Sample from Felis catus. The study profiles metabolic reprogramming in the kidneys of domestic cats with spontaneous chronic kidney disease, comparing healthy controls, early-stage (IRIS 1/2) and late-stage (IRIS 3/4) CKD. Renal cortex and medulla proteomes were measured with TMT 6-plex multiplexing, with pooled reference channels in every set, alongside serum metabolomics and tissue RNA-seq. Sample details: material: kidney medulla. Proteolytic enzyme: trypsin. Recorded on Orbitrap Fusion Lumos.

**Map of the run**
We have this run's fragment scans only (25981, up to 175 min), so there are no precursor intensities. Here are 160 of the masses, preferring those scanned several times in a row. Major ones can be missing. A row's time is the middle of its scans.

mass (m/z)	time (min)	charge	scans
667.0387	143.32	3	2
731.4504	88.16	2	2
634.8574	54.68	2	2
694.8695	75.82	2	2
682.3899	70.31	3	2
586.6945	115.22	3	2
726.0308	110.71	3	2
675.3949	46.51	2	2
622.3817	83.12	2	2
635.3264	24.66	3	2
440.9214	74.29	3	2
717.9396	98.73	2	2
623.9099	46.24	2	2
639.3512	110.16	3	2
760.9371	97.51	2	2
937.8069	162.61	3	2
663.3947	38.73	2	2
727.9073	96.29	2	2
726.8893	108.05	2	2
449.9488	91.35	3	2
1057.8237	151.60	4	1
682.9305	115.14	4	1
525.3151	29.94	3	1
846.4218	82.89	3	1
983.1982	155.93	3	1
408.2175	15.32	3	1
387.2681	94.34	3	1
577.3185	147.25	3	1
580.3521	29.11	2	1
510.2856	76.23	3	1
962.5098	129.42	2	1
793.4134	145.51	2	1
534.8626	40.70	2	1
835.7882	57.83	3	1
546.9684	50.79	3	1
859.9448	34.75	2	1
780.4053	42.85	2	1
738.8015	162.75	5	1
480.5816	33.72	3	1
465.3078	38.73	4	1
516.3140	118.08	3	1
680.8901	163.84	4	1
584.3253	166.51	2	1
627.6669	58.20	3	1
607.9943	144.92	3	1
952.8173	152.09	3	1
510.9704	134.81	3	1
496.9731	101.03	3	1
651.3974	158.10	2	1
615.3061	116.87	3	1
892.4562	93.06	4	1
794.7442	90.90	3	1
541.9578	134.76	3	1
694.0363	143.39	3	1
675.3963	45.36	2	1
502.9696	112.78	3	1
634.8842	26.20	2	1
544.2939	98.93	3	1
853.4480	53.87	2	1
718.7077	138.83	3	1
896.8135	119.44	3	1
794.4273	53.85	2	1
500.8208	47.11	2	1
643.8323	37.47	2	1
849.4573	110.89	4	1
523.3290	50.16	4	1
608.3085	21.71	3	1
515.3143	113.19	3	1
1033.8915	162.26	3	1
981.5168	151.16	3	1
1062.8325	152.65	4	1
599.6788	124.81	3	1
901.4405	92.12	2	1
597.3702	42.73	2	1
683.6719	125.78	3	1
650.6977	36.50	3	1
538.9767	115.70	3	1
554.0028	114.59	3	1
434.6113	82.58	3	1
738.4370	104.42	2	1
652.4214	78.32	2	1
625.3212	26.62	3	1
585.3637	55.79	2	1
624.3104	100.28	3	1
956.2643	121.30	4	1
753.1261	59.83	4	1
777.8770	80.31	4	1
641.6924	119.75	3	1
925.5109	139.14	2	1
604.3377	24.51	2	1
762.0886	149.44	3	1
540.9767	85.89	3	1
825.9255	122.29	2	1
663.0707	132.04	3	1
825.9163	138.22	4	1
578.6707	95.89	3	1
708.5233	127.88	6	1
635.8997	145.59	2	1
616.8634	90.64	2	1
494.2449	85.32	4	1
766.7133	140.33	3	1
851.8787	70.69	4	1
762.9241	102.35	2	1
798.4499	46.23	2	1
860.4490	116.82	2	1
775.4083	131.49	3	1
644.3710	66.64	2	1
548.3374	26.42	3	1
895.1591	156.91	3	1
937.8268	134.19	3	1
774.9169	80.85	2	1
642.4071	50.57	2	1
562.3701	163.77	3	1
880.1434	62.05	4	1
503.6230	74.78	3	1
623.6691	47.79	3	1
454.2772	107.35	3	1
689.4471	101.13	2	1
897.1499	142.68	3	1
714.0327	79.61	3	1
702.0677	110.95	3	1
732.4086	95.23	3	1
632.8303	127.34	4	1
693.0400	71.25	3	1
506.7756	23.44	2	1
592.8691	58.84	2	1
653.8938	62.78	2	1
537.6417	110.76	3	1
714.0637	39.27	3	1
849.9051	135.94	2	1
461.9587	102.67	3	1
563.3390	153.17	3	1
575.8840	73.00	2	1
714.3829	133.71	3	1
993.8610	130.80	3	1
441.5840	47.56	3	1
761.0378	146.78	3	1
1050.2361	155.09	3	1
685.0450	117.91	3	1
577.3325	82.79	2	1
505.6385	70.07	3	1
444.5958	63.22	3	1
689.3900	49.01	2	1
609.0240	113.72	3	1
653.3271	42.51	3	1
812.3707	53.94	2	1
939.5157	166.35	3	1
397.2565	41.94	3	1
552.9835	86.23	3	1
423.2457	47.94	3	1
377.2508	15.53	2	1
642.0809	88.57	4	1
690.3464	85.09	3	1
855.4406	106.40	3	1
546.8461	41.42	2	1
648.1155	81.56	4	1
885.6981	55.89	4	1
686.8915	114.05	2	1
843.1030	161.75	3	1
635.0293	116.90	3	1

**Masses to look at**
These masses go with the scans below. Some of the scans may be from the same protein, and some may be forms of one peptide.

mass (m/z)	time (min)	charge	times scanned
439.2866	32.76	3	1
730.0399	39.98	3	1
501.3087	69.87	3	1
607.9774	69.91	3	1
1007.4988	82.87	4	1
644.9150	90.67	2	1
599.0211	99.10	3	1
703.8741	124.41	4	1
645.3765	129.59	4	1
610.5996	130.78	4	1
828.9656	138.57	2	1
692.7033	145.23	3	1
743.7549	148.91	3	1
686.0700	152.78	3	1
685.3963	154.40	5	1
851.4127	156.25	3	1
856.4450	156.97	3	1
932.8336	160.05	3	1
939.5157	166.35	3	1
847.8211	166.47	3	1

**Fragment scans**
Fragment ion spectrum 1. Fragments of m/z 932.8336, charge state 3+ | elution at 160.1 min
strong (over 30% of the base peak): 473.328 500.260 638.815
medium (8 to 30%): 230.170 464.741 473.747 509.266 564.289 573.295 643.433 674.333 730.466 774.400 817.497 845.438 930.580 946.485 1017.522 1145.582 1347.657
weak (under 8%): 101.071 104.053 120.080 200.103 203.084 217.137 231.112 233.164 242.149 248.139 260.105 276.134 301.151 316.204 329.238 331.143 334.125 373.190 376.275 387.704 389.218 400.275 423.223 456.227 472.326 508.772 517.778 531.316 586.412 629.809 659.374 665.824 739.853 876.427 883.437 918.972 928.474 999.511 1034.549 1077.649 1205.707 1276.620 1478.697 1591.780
Peptide: [+229.1629]-VAMQDATAQMAMLQFISSGLPK[+229.1629]
Conf.: 0.99
Fragment assignments: 101.071: immonium Q | 104.053: immonium M | 120.080: immonium F | 200.103: int. AQ | 203.084: int. AM | 230.170: tag ion | 242.149: int. LQ | 248.139: int. QF-CO | 260.105: int. MQ | 276.134: int. QF | 301.151: int. TAQ | 329.238: b1 | 331.143: int. AMQ | 334.125: int. MAM | 373.190: int. MLQ | 376.275: y1 | 389.218: int. LQF | 400.275: b2 | 473.328: y2 | 531.316: b3 | 586.412: y3 | 643.433: y4 | 659.374: b4 | 730.466: y5 | 774.400: b5 | 817.497: y6 | 845.438: b6 | 928.474: b7-H2O | 930.580: y7 | 946.485: b7 | 999.511: b8-H2O | 1017.522: b8 | 1077.649: y8 | 1145.582: b9 | 1205.707: y9 | 1276.620: b10 | 1347.657: b11 | 1478.697: b12 | 1591.780: b13

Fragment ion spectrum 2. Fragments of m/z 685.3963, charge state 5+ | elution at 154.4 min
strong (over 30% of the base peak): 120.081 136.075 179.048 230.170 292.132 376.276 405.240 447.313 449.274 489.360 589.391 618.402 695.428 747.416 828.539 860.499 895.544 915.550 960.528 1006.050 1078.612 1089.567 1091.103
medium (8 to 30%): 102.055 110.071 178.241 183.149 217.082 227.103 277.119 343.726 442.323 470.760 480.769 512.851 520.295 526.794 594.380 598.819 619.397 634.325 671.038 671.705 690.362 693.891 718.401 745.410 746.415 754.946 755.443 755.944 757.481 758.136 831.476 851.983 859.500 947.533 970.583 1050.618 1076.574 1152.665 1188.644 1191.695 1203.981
Peptide: [+229.1629]-LHITDMVLPHLPGLEDLGIQATPLELK[+229.1629] as its M+1 isotope
Conf.: 0.90
Fragment assignments: 102.055: immonium E | 110.071: immonium H | 230.170: tag ion | 376.276: y1 | 405.240: b5++ | 470.760: b6++ | 489.360: y2 | 520.295: b7++ | 618.402: y3 | 671.038: b16+++ | 693.891: b10++ | 754.946: y12-H2O++ | 755.443: y12-NH3++ | 755.944: y12-NH3++ isotope | 828.539: y5 | 1006.050: b16++ | 1078.612: y18-NH3++ | 1091.103: b18++ | 1152.665: b8

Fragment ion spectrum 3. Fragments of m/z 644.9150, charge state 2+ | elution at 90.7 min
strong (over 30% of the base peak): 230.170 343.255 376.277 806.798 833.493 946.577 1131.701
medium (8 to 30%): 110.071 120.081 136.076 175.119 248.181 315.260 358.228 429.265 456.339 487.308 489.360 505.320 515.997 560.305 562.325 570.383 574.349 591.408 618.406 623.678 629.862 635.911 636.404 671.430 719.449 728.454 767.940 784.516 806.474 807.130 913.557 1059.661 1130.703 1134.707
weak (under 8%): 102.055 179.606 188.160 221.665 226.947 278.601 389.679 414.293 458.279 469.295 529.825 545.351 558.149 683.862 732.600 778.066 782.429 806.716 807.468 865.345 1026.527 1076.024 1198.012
Peptide: [+229.1629]-LLNTLEK[+229.1629]
Conf.: 0.99
Fragment assignments: 102.055: immonium E | 230.170: tag ion | 315.260: a1 | 343.255: b1 | 376.277: y1 | 456.339: b2 | 487.308: y2-H2O | 505.320: y2 | 570.383: b3 | 618.406: y3 | 635.911: p-H2O++ | 636.404: p-NH3++ | 671.430: b4 | 719.449: y4 | 784.516: b5 | 833.493: y5 | 913.557: b6 | 946.577: y6

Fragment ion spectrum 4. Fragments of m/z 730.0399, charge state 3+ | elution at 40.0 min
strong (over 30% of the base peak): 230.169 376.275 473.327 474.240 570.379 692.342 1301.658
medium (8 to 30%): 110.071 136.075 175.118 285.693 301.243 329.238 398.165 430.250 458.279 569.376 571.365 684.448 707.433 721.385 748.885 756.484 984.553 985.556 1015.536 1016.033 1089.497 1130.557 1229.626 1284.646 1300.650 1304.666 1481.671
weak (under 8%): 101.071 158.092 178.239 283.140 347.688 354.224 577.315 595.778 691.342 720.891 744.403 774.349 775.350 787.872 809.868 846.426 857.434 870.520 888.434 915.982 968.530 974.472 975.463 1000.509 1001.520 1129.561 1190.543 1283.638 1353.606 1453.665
Peptide: [+229.1629]-AEFDPGQDTYQHPPK[+229.1629]
Conf.: 0.99
Fragment assignments: 101.071: immonium Q | 110.071: immonium H | 136.075: immonium Y | 230.169: tag ion | 283.140: int. PGQ | 285.693: y3++ | 354.224: y4++ | 376.275: y1 | 398.165: int. DPGQ | 430.250: b2 | 473.327: y2 | 570.379: y3 | 577.315: b3 | 692.342: b4 | 707.433: y4 | 748.885: y11++ | 809.868: b12++ | 846.426: b6 | 974.472: b7 | 1089.497: b8 | 1190.543: b9 | 1353.606: b10 | 1453.665: a11 | 1481.671: b11
Further peaks fit a co-eluting peptide: [+229.1629]-VEIIANDQGNR [z=2] - 175.118: y1 | 458.279: b2 | 474.240: y4 | 571.365: b3 | 684.448: b4 | 774.349: y7 | 984.553: b7 | 1000.509: y9 | 1129.561: y10

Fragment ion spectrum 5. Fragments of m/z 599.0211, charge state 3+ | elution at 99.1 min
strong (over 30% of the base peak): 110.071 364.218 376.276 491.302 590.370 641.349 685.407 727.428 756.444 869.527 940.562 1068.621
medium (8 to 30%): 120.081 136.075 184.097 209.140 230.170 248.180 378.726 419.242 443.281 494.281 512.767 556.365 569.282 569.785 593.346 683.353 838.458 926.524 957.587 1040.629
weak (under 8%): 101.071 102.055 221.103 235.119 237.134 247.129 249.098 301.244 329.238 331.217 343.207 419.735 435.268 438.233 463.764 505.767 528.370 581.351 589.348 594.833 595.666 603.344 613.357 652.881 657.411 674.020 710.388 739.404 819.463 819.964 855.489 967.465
Peptide: [+229.1629]-VNLEALAQHVDK[+229.1629]
Conf.: 0.99
Fragment assignments: 101.071: immonium Q | 102.055: immonium E | 110.071: immonium H | 209.140: int. HV-CO | 230.170: tag ion | 237.134: int. HV | 301.244: a1 | 329.238: b1 | 364.218: y4++ | 376.276: y1 | 419.242: y5-H2O++ | 419.735: y5-NH3++ | 443.281: b2 | 463.764: y6++ | 491.302: y2 | 528.370: a3 | 556.365: b3 | 590.370: y3 | 593.346: p-NH3+++ | 594.833: b9-NH3++ | 603.344: b9++ | 652.881: b10++ | 657.411: a4 | 685.407: b4 | 710.388: b11++ | 727.428: y4 | 756.444: b5 | 838.458: y5-NH3 | 855.489: y5 | 869.527: b6 | 926.524: y6 | 940.562: b7 | 1040.629: a8 | 1068.621: b8

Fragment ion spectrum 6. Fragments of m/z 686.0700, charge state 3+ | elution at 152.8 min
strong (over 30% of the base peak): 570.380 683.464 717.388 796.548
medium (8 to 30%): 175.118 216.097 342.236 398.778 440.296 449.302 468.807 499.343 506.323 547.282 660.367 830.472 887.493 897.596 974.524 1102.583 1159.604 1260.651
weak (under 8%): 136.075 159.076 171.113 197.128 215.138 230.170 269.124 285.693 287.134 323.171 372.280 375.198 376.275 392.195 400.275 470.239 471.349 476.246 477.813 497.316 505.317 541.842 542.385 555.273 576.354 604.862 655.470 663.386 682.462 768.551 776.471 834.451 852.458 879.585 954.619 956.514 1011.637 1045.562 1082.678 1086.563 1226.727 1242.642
Peptide: [+229.1629]-GLVALITGGASGLGLATAER
Conf.: 0.99
Fragment assignments: 159.076: int. TG | 171.113: int. VA | 175.118: y1 | 197.128: int. IT-H2O | 215.138: int. IT | 216.097: int. TGG | 230.170: tag ion | 287.134: y2-NH3 | 372.280: a2 | 375.198: y3 | 400.275: b2 | 471.349: a3 | 476.246: y4 | 499.343: b3 | 542.385: a4 | 547.282: y5 | 570.380: b4 | 655.470: a5 | 660.367: y6 | 683.464: b5 | 717.388: y7 | 768.551: a6 | 796.548: b6 | 830.472: y8 | 879.585: b7-H2O | 887.493: y9 | 897.596: b7 | 954.619: b8 | 956.514: y10-H2O | 974.524: y10 | 1011.637: b9 | 1045.562: y11 | 1082.678: b10 | 1102.583: y12 | 1159.604: y13 | 1226.727: b12 | 1242.642: y14-H2O | 1260.651: y14

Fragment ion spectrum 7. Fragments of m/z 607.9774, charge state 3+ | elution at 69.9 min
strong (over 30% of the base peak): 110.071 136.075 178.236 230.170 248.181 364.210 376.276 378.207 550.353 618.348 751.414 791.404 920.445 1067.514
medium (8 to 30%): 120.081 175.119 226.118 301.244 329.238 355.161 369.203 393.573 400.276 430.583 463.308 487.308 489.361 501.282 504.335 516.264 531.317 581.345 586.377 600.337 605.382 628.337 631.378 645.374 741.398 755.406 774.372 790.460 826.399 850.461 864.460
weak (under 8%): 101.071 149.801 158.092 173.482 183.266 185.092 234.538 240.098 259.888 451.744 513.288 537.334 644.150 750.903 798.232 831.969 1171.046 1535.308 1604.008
Peptide: [+229.1629]-VAMSHFEPNEYIR
Conf.: 0.99
Fragment assignments: 110.071: immonium H | 120.081: immonium F | 136.075: immonium Y | 158.092: y1-NH3 | 175.119: y1 | 230.170: tag ion | 301.244: a1 | 329.238: b1 | 369.203: b5-H2O++ | 378.207: b5++ | 400.276: b2 | 451.744: b6++ | 516.264: b7++ | 531.317: b3 | 600.337: b4-H2O | 618.348: b4 | 755.406: b5 | 774.372: y6-NH3 | 791.404: y6 | 920.445: y7 | 1067.514: y8

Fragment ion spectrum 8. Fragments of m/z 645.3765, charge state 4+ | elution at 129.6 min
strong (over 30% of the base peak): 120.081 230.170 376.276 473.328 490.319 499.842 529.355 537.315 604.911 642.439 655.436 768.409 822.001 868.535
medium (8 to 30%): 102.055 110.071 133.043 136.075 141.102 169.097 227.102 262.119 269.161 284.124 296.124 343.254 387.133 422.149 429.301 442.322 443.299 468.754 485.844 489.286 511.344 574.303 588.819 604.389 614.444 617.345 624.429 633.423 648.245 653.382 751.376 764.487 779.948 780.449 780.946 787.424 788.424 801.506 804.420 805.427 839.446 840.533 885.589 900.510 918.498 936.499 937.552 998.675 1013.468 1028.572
Peptide: [+229.1629]-K[+229.1629]QGLLPLTFADPADYNK[+229.1629]
Conf.: 0.99
Fragment assignments: 120.081: immonium F | 136.075: immonium Y | 230.170: tag ion | 284.124: int. ADP | 376.276: y1 | 443.299: b4++ | 468.754: y6++ | 490.319: y2 | 499.842: b5++ | 604.911: b7++ | 653.382: y3 | 655.436: b8++ | 751.376: y4-NH3 | 764.487: b10++ | 768.409: y4 | 822.001: b11++ | 839.446: y5 | 885.589: b4 | 936.499: y6 | 998.675: b5

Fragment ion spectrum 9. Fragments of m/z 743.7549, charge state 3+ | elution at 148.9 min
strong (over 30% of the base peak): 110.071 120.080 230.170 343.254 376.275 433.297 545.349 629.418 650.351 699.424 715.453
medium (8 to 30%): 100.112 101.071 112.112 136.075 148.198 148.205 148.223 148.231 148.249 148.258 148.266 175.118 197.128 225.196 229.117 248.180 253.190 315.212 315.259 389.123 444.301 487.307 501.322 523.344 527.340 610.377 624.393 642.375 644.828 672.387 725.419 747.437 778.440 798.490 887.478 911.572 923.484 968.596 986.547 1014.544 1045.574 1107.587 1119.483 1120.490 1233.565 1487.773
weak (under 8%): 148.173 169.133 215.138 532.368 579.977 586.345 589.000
Peptide: [+229.1629]-ILGLGDLGC[+57.0215]NGMGIPVGK[+229.1629]
Conf.: 0.99
Fragment assignments: 230.170: tag ion | 315.212: y4++ | 315.259: a1 | 343.254: b1 | 376.275: y1 | 389.123: int. GC[+57.0215]NG | 433.297: y2 | 532.368: y3 | 629.418: y4 | 798.490: b6 | 911.572: b7 | 968.596: b8

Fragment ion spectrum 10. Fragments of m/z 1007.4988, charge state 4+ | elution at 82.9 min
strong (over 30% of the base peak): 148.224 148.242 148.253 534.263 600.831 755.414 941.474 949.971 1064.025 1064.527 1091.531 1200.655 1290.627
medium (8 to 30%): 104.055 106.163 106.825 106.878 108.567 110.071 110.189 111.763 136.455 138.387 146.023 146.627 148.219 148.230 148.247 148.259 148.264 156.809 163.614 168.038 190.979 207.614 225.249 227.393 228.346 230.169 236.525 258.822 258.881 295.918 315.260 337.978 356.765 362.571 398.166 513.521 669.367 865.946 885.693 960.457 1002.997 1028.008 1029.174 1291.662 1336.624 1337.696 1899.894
Peptide: [+229.1629]-LEAPDADELPRAEFDPGQDTYQHPPK[+229.1629]DSSGQR as its M+2 isotope
Conf.: 0.60
Could also be: something unlisted, probability 0.40
Fragment assignments: 110.071: immonium H | 230.169: tag ion | 315.260: a1 | 398.166: int. DPGQ | 534.263: y5 | 600.831: y9++ | 755.414: b5 | 941.474: b7 | 949.971: b15++ | 1064.025: y17++ | 1064.527: y17++ isotope | 1200.655: y9

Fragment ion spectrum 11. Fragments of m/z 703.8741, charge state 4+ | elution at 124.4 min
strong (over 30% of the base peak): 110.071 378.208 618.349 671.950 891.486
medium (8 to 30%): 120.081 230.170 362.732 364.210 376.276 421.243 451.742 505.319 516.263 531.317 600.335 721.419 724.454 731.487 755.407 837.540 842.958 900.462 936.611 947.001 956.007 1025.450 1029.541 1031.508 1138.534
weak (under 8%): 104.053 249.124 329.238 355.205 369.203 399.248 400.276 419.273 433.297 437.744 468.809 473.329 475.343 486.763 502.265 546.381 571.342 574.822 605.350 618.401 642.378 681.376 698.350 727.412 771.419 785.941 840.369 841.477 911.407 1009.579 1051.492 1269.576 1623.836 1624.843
Compared with scan 7, the neutral mass is about 990.56 Da heavier. The peaks in common include scan 7's b1, b2, b3, b4, b5, b5++, b6++ and b7++.
Peptide: [+229.1629]-VAMSHFEPNEYIRYDLLEK[+229.1629]
Conf.: 0.99
Fragment assignments: 104.053: immonium M | 110.071: immonium H | 120.081: immonium F | 230.170: tag ion | 329.238: b1 | 369.203: b5-H2O++ | 376.276: y1 | 378.208: b5++ | 400.276: b2 | 451.742: b6++ | 505.319: y2 | 516.263: b7++ | 531.317: b3 | 600.335: b4-H2O | 618.349: b4 | 618.401: y3 | 721.419: y9++ | 727.412: a5 | 731.487: y4 | 755.407: b5 | 785.941: y10++ | 842.958: y11++ | 891.486: y12++ | 947.001: y13-H2O++ | 956.007: y13++ | 1009.579: y6 | 1029.541: y14++

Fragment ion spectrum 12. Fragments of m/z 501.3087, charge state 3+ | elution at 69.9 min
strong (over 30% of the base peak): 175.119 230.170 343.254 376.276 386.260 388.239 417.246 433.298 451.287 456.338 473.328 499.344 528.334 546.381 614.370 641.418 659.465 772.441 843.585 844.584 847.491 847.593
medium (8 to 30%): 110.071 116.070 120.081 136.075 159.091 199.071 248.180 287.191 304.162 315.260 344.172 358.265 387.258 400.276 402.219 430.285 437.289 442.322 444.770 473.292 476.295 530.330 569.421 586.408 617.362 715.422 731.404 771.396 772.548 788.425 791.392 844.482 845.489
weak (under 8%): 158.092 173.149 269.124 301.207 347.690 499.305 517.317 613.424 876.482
Peptide: [+229.1629]-GVLTLGNSLIER as its M+1 isotope
Conf.: 0.90
Fragment assignments: 158.092: y1-NH3 | 175.119: y1 | 230.170: tag ion | 287.191: b1 | 304.162: y2 | 358.265: a2 | 386.260: b2 | 417.246: y3 | 499.344: b3 | 530.330: y4 | 617.362: y5 | 731.404: y6 | 771.396: y7-NH3 | 788.425: y7

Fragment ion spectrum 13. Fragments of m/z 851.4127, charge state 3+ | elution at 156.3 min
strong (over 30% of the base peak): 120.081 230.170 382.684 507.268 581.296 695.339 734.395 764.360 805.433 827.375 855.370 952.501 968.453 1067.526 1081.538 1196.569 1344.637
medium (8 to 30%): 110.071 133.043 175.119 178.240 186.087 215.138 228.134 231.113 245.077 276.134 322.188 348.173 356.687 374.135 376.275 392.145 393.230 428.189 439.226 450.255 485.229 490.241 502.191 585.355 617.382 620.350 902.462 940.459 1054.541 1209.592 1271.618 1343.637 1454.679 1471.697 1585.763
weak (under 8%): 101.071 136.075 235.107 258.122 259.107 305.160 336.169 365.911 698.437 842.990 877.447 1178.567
Peptide: [+229.1629]-YGMNC[+57.0215]LIQFEDFANINAFR
Conf.: 0.99
Fragment assignments: 101.071: immonium Q | 120.081: immonium F | 133.043: immonium C(cam) | 136.075: immonium Y | 175.119: y1 | 186.087: int. AN | 228.134: int. NI | 230.170: tag ion | 245.077: int. ED | 276.134: int. QF | 305.160: y2-NH3 | 322.188: y2 | 374.135: int. FED-H2O | 392.145: int. FED | 393.230: b1 | 450.255: b2 | 490.241: y4-NH3 | 507.268: y4 | 581.296: b3 | 620.350: y5 | 695.339: b4 | 734.395: y6 | 805.433: y7 | 827.375: a5 | 855.370: b5 | 940.459: a6 | 952.501: y8 | 968.453: b6 | 1067.526: y9 | 1081.538: b7 | 1178.567: y10-H2O | 1196.569: y10 | 1209.592: b8 | 1343.637: y11 | 1344.637: y11 isotope | 1454.679: y12-NH3 | 1471.697: y12

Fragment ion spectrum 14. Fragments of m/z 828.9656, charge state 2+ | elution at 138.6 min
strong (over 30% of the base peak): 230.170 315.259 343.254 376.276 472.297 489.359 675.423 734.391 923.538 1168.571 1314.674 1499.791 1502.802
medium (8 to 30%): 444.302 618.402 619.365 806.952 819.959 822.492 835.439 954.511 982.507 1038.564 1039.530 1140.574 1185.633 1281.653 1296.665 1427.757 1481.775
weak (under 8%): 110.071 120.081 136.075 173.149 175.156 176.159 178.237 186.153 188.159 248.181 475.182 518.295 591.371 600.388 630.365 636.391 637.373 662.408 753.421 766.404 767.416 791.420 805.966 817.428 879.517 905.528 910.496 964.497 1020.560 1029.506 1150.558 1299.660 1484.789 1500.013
Peptide: [+229.1629]-IEFDTFGELK[+229.1629]
Conf.: 0.99
Fragment assignments: 120.081: immonium F | 230.170: tag ion | 315.259: a1 | 343.254: b1 | 376.276: y1 | 444.302: a2 | 472.297: b2 | 489.359: y2 | 591.371: a3 | 600.388: y3-H2O | 618.402: y3 | 619.365: b3 | 675.423: y4 | 734.391: b4 | 817.428: b5-H2O | 819.959: p-H2O++ | 822.492: y5 | 835.439: b5 | 905.528: y6-H2O | 923.538: y6 | 954.511: a6 | 964.497: b6-H2O | 982.507: b6 | 1020.560: y7-H2O | 1038.564: y7 | 1039.530: b7 | 1140.574: a8 | 1150.558: b8-H2O | 1168.571: b8 | 1185.633: y8 | 1281.653: b9 | 1296.665: y9-H2O | 1314.674: y9

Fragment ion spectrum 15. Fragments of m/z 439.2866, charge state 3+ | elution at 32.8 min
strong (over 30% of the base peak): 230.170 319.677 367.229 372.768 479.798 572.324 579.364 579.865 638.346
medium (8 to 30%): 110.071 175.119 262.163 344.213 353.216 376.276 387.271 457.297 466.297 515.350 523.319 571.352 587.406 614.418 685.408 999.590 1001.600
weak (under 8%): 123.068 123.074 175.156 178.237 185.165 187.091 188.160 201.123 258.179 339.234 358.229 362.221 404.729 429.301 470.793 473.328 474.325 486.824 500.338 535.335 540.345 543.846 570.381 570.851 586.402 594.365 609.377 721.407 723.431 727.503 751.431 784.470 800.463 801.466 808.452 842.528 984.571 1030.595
Peptide: [+229.1629]-NIDIVRK[+229.1629]
Conf.: 0.99
Fragment assignments: 230.170: tag ion | 258.179: y2-NH3++ | 344.213: b1 | 372.768: y4++ | 376.276: y1 | 429.301: a2 | 457.297: b2 | 470.793: b6++ | 486.824: y6++ | 515.350: y2-NH3 | 572.324: b3 | 614.418: y3-NH3 | 685.408: b4 | 727.503: y4-NH3 | 784.470: b5 | 842.528: y5-NH3

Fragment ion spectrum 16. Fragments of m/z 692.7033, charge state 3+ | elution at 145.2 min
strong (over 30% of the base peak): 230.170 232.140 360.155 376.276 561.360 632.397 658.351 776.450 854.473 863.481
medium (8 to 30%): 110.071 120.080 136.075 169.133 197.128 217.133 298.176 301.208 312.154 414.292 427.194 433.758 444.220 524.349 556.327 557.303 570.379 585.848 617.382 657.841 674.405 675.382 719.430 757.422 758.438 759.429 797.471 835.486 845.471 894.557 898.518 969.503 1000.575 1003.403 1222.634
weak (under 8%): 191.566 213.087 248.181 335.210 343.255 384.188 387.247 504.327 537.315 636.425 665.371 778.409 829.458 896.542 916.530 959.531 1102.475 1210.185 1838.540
Peptide: [+229.1629]-AIFASGSPFDPVTLPDGR
Conf.: 0.99
Fragment assignments: 120.080: immonium F | 169.133: int. PV-CO | 197.128: int. PV | 213.087: int. DP | 230.170: tag ion | 232.140: y2 | 298.176: int. PVT | 301.208: b1 | 312.154: int. DPV | 360.155: int. PFD | 414.292: b2 | 427.194: y4-NH3 | 444.220: y4 | 557.303: y5 | 561.360: b3 | 632.397: b4 | 658.351: y6 | 719.430: b5 | 757.422: y7 | 758.438: b6-H2O | 776.450: b6 | 835.486: a7 | 845.471: b7-H2O | 854.473: y8 | 863.481: b7 | 969.503: y9 | 1222.634: b10

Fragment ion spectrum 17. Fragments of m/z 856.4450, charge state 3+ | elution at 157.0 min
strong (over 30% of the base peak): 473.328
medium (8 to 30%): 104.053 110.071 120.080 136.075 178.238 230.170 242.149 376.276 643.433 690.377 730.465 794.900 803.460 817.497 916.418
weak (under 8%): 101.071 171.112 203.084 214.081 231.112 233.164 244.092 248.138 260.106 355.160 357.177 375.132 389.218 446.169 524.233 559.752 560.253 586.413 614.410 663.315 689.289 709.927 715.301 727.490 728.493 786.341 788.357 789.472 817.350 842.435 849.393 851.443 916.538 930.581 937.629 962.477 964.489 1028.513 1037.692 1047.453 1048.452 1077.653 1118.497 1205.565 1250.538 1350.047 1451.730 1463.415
Against scan 1, the neutral mass is about 229.17 Da lighter. Shared peaks include scan 1's y1, y2, y3, y4, y5, y6, y7 and y8. Moved by the same mass: scan 1's b2 to 171.112, b8 to 788.357, b9 to 916.418, b10 to 1047.453, b11 to 1118.497.
Peptide: VAMQDATAQMAMLQFISSGLPK[+229.1629]
Conf.: 0.99
Fragment assignments: 101.071: immonium Q | 104.053: immonium M | 120.080: immonium F | 171.112: b2 | 203.084: int. AM | 230.170: tag ion | 242.149: int. LQ | 244.092: int. QD | 260.106: int. MQ | 375.132: int. MQD | 376.276: y1 | 389.218: int. LQF | 446.169: int. AMQD | 473.328: y2 | 586.413: y3 | 643.433: y4 | 730.465: y5 | 788.357: b8 | 817.497: y6 | 916.418: b9 | 930.581: y7 | 1047.453: b10 | 1048.452: b10 isotope | 1077.653: y8 | 1118.497: b11

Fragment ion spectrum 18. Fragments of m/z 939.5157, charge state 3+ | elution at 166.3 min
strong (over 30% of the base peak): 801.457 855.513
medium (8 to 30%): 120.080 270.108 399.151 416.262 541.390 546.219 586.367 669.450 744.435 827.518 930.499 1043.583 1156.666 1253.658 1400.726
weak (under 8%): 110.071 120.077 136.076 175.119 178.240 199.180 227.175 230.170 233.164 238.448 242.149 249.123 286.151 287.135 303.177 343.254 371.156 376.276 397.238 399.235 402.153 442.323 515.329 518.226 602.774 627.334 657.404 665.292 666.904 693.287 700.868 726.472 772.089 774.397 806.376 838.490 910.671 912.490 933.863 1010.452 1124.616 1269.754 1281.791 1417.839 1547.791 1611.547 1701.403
Peptide: [+229.1629]-IVVQGEPGDEFFIILEGSAAVLQR
Conf.: 0.99
Fragment assignments: 120.080: immonium F | 175.119: y1 | 199.180: int. II-CO | 227.175: int. II | 230.170: tag ion | 242.149: int. LQ | 270.108: int. PGD | 286.151: y2-NH3 | 287.135: int. GSAA | 303.177: y2 | 343.254: b1 | 399.151: int. EPGD | 399.235: y3-NH3 | 416.262: y3 | 442.323: b2 | 515.329: y4 | 541.390: b3 | 546.219: int. PGDEF | 586.367: y5 | 657.404: y6 | 669.450: b4 | 693.287: int. PGDEFF | 726.472: b5 | 744.435: y7 | 801.457: y8 | 827.518: a6 | 838.490: b6-NH3 | 855.513: b6 | 912.490: y9-H2O | 930.499: y9 | 1043.583: y10 | 1124.616: b9 | 1156.666: y11 | 1253.658: b10 | 1269.754: y12 | 1400.726: b11 | 1547.791: b12

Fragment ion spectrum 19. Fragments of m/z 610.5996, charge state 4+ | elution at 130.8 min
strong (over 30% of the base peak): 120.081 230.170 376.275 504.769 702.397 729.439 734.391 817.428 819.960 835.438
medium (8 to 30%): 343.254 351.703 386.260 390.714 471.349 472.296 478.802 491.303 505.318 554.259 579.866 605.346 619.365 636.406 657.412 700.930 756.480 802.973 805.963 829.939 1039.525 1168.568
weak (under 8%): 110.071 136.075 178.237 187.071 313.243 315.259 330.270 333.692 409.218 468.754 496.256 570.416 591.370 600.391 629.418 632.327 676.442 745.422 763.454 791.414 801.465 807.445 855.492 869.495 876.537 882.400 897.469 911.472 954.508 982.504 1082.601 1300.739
Against scan 14, the neutral mass is about 782.45 Da heavier. The peaks in common include that scan's b2, b3, b4, b5, b6, b7, b8 and y1.
Peptide: [+229.1629]-IEFDTFGELK[+229.1629]VPNDK[+229.1629]
Conf.: 0.99
Fragment assignments: 120.081: immonium F | 187.071: int. GE | 230.170: tag ion | 315.259: a1 | 343.254: b1 | 351.703: y4++ | 376.275: y1 | 471.349: int. LK[+229.1629] | 472.296: b2 | 491.303: y2 | 570.416: int. LK[+229.1629]V | 579.866: y6++ | 591.370: a3 | 600.391: int. ELK[+229.1629] | 605.346: y3 | 619.365: b3 | 636.406: y7++ | 657.412: int. GELK[+229.1629] | 700.930: y8++ | 702.397: y4 | 729.439: y9++ | 734.391: b4 | 801.465: y5 | 802.973: y10++ | 807.445: a5 | 817.428: b5-H2O | 819.960: b10++ | 835.438: b5 | 869.495: b11++ | 954.508: a6 | 982.504: b6 | 1039.525: b7 | 1168.568: b8

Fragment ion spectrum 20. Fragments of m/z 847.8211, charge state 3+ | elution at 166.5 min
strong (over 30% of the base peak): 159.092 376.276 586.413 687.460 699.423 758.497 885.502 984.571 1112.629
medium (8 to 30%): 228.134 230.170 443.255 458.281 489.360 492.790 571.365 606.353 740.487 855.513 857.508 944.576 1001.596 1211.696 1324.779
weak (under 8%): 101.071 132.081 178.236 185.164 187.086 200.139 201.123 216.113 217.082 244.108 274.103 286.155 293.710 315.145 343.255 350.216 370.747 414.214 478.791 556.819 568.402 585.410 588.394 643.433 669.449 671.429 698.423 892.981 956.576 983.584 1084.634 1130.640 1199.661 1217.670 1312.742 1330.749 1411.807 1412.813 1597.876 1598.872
Peptide: [+229.1629]-LDLQWVQVLSEGWATPLK[+229.1629]
Conf.: 0.99
Fragment assignments: 101.071: immonium Q | 159.092: immonium W | 200.139: int. VQ-CO | 201.123: int. LS | 216.113: int. GW-CO | 217.082: int. SE | 228.134: int. VQ | 230.170: tag ion | 244.108: int. GW | 274.103: int. SEG | 286.155: int. WV | 293.710: y3++ | 315.145: int. QW | 343.255: b1 | 370.747: y5-H2O++ | 376.276: y1 | 414.214: int. QWV | 458.281: b2 | 489.360: y2 | 492.790: y7-NH3++ | 556.819: y8-H2O++ | 568.402: y3-H2O | 571.365: b3 | 586.413: y3 | 669.449: y4-H2O | 671.429: a4 | 687.460: y4 | 699.423: b4 | 740.487: y5-H2O | 758.497: y5 | 857.508: a5 | 885.502: b5 | 944.576: y6 | 956.576: a6 | 983.584: y7-H2O | 984.571: b6 | 1001.596: y7 | 1084.634: a7 | 1112.629: b7 | 1130.640: y8 | 1199.661: y9-H2O | 1211.696: b8 | 1217.670: y9 | 1312.742: y10-H2O | 1324.779: b9 | 1330.749: y10 | 1411.807: b10 | 1412.813: b10 isotope | 1597.876: b12 | 1598.872: b12 isotope

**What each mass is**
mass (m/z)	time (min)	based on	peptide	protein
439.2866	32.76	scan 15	[+229.1629]-NIDIVRK[+229.1629]	ACO2
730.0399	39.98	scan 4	[+229.1629]-AEFDPGQDTYQHPPK[+229.1629]	ACO2
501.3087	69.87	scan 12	[+229.1629]-GVLTLGNSLIER as its M+1 isotope	SPTA1
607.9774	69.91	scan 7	[+229.1629]-VAMSHFEPNEYIR	ACO2
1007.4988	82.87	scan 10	[+229.1629]-LEAPDADELPRAEFDPGQDTYQHPPK[+229.1629]DSSGQR as its M+2 isotope (uncertain)	ACO2, if the peptide is right
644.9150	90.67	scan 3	[+229.1629]-LLNTLEK[+229.1629]	SPTA1
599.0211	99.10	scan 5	[+229.1629]-VNLEALAQHVDK[+229.1629]	ABHD11
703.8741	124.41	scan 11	[+229.1629]-VAMSHFEPNEYIRYDLLEK[+229.1629]	ACO2
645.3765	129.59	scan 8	[+229.1629]-K[+229.1629]QGLLPLTFADPADYNK[+229.1629]	ACO2
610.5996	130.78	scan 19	[+229.1629]-IEFDTFGELK[+229.1629]VPNDK[+229.1629]	Fumarate hydratase, mitochondrial (A0ABI7WHS5)
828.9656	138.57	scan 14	[+229.1629]-IEFDTFGELK[+229.1629]	Fumarate hydratase, mitochondrial (A0ABI7WHS5)
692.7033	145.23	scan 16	[+229.1629]-AIFASGSPFDPVTLPDGR	ME1
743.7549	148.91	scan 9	[+229.1629]-ILGLGDLGC[+57.0215]NGMGIPVGK[+229.1629]	ME1
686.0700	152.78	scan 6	[+229.1629]-GLVALITGGASGLGLATAER	HSD17B10
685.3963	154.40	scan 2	[+229.1629]-LHITDMVLPHLPGLEDLGIQATPLELK[+229.1629] as its M+1 isotope	NDUFA9
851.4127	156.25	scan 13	[+229.1629]-YGMNC[+57.0215]LIQFEDFANINAFR	ME1
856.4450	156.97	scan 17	VAMQDATAQMAMLQFISSGLPK[+229.1629]	ACO2
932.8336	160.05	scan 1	[+229.1629]-VAMQDATAQMAMLQFISSGLPK[+229.1629]	ACO2
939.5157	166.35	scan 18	[+229.1629]-IVVQGEPGDEFFIILEGSAAVLQR	PRKAR1A
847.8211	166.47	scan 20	[+229.1629]-LDLQWVQVLSEGWATPLK[+229.1629]	PAPSS2

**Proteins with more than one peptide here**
- Scans 1, 4, 7, 8, 11, 15 and 17: 6 peptides of Aconitate hydratase, mitochondrial (ACO2, A0ABI8ADN6). These scans cover residues 39-64, 103-124, 542-556 and 708-724 of its 788 residues. Scan 10 may belong here too.
- Scans 3 and 12: 2 peptides of Spectrin alpha, erythrocytic 1 (SPTA1, A0ABI7X200). These scans cover residues 627-633 and 1576-1587 of its 2436 residues.
- Scans 9, 13 and 16: 3 peptides of Malic enzyme (ME1, A0ABI7X4M8). These scans cover residues 168-185, 248-266 and 440-457 of its 584 residues.
- Scans 14 and 19: 2 peptides of Fumarate hydratase, mitochondrial (FH, A0ABI7WHS5). These scans cover residues 74-88 of its 532 residues.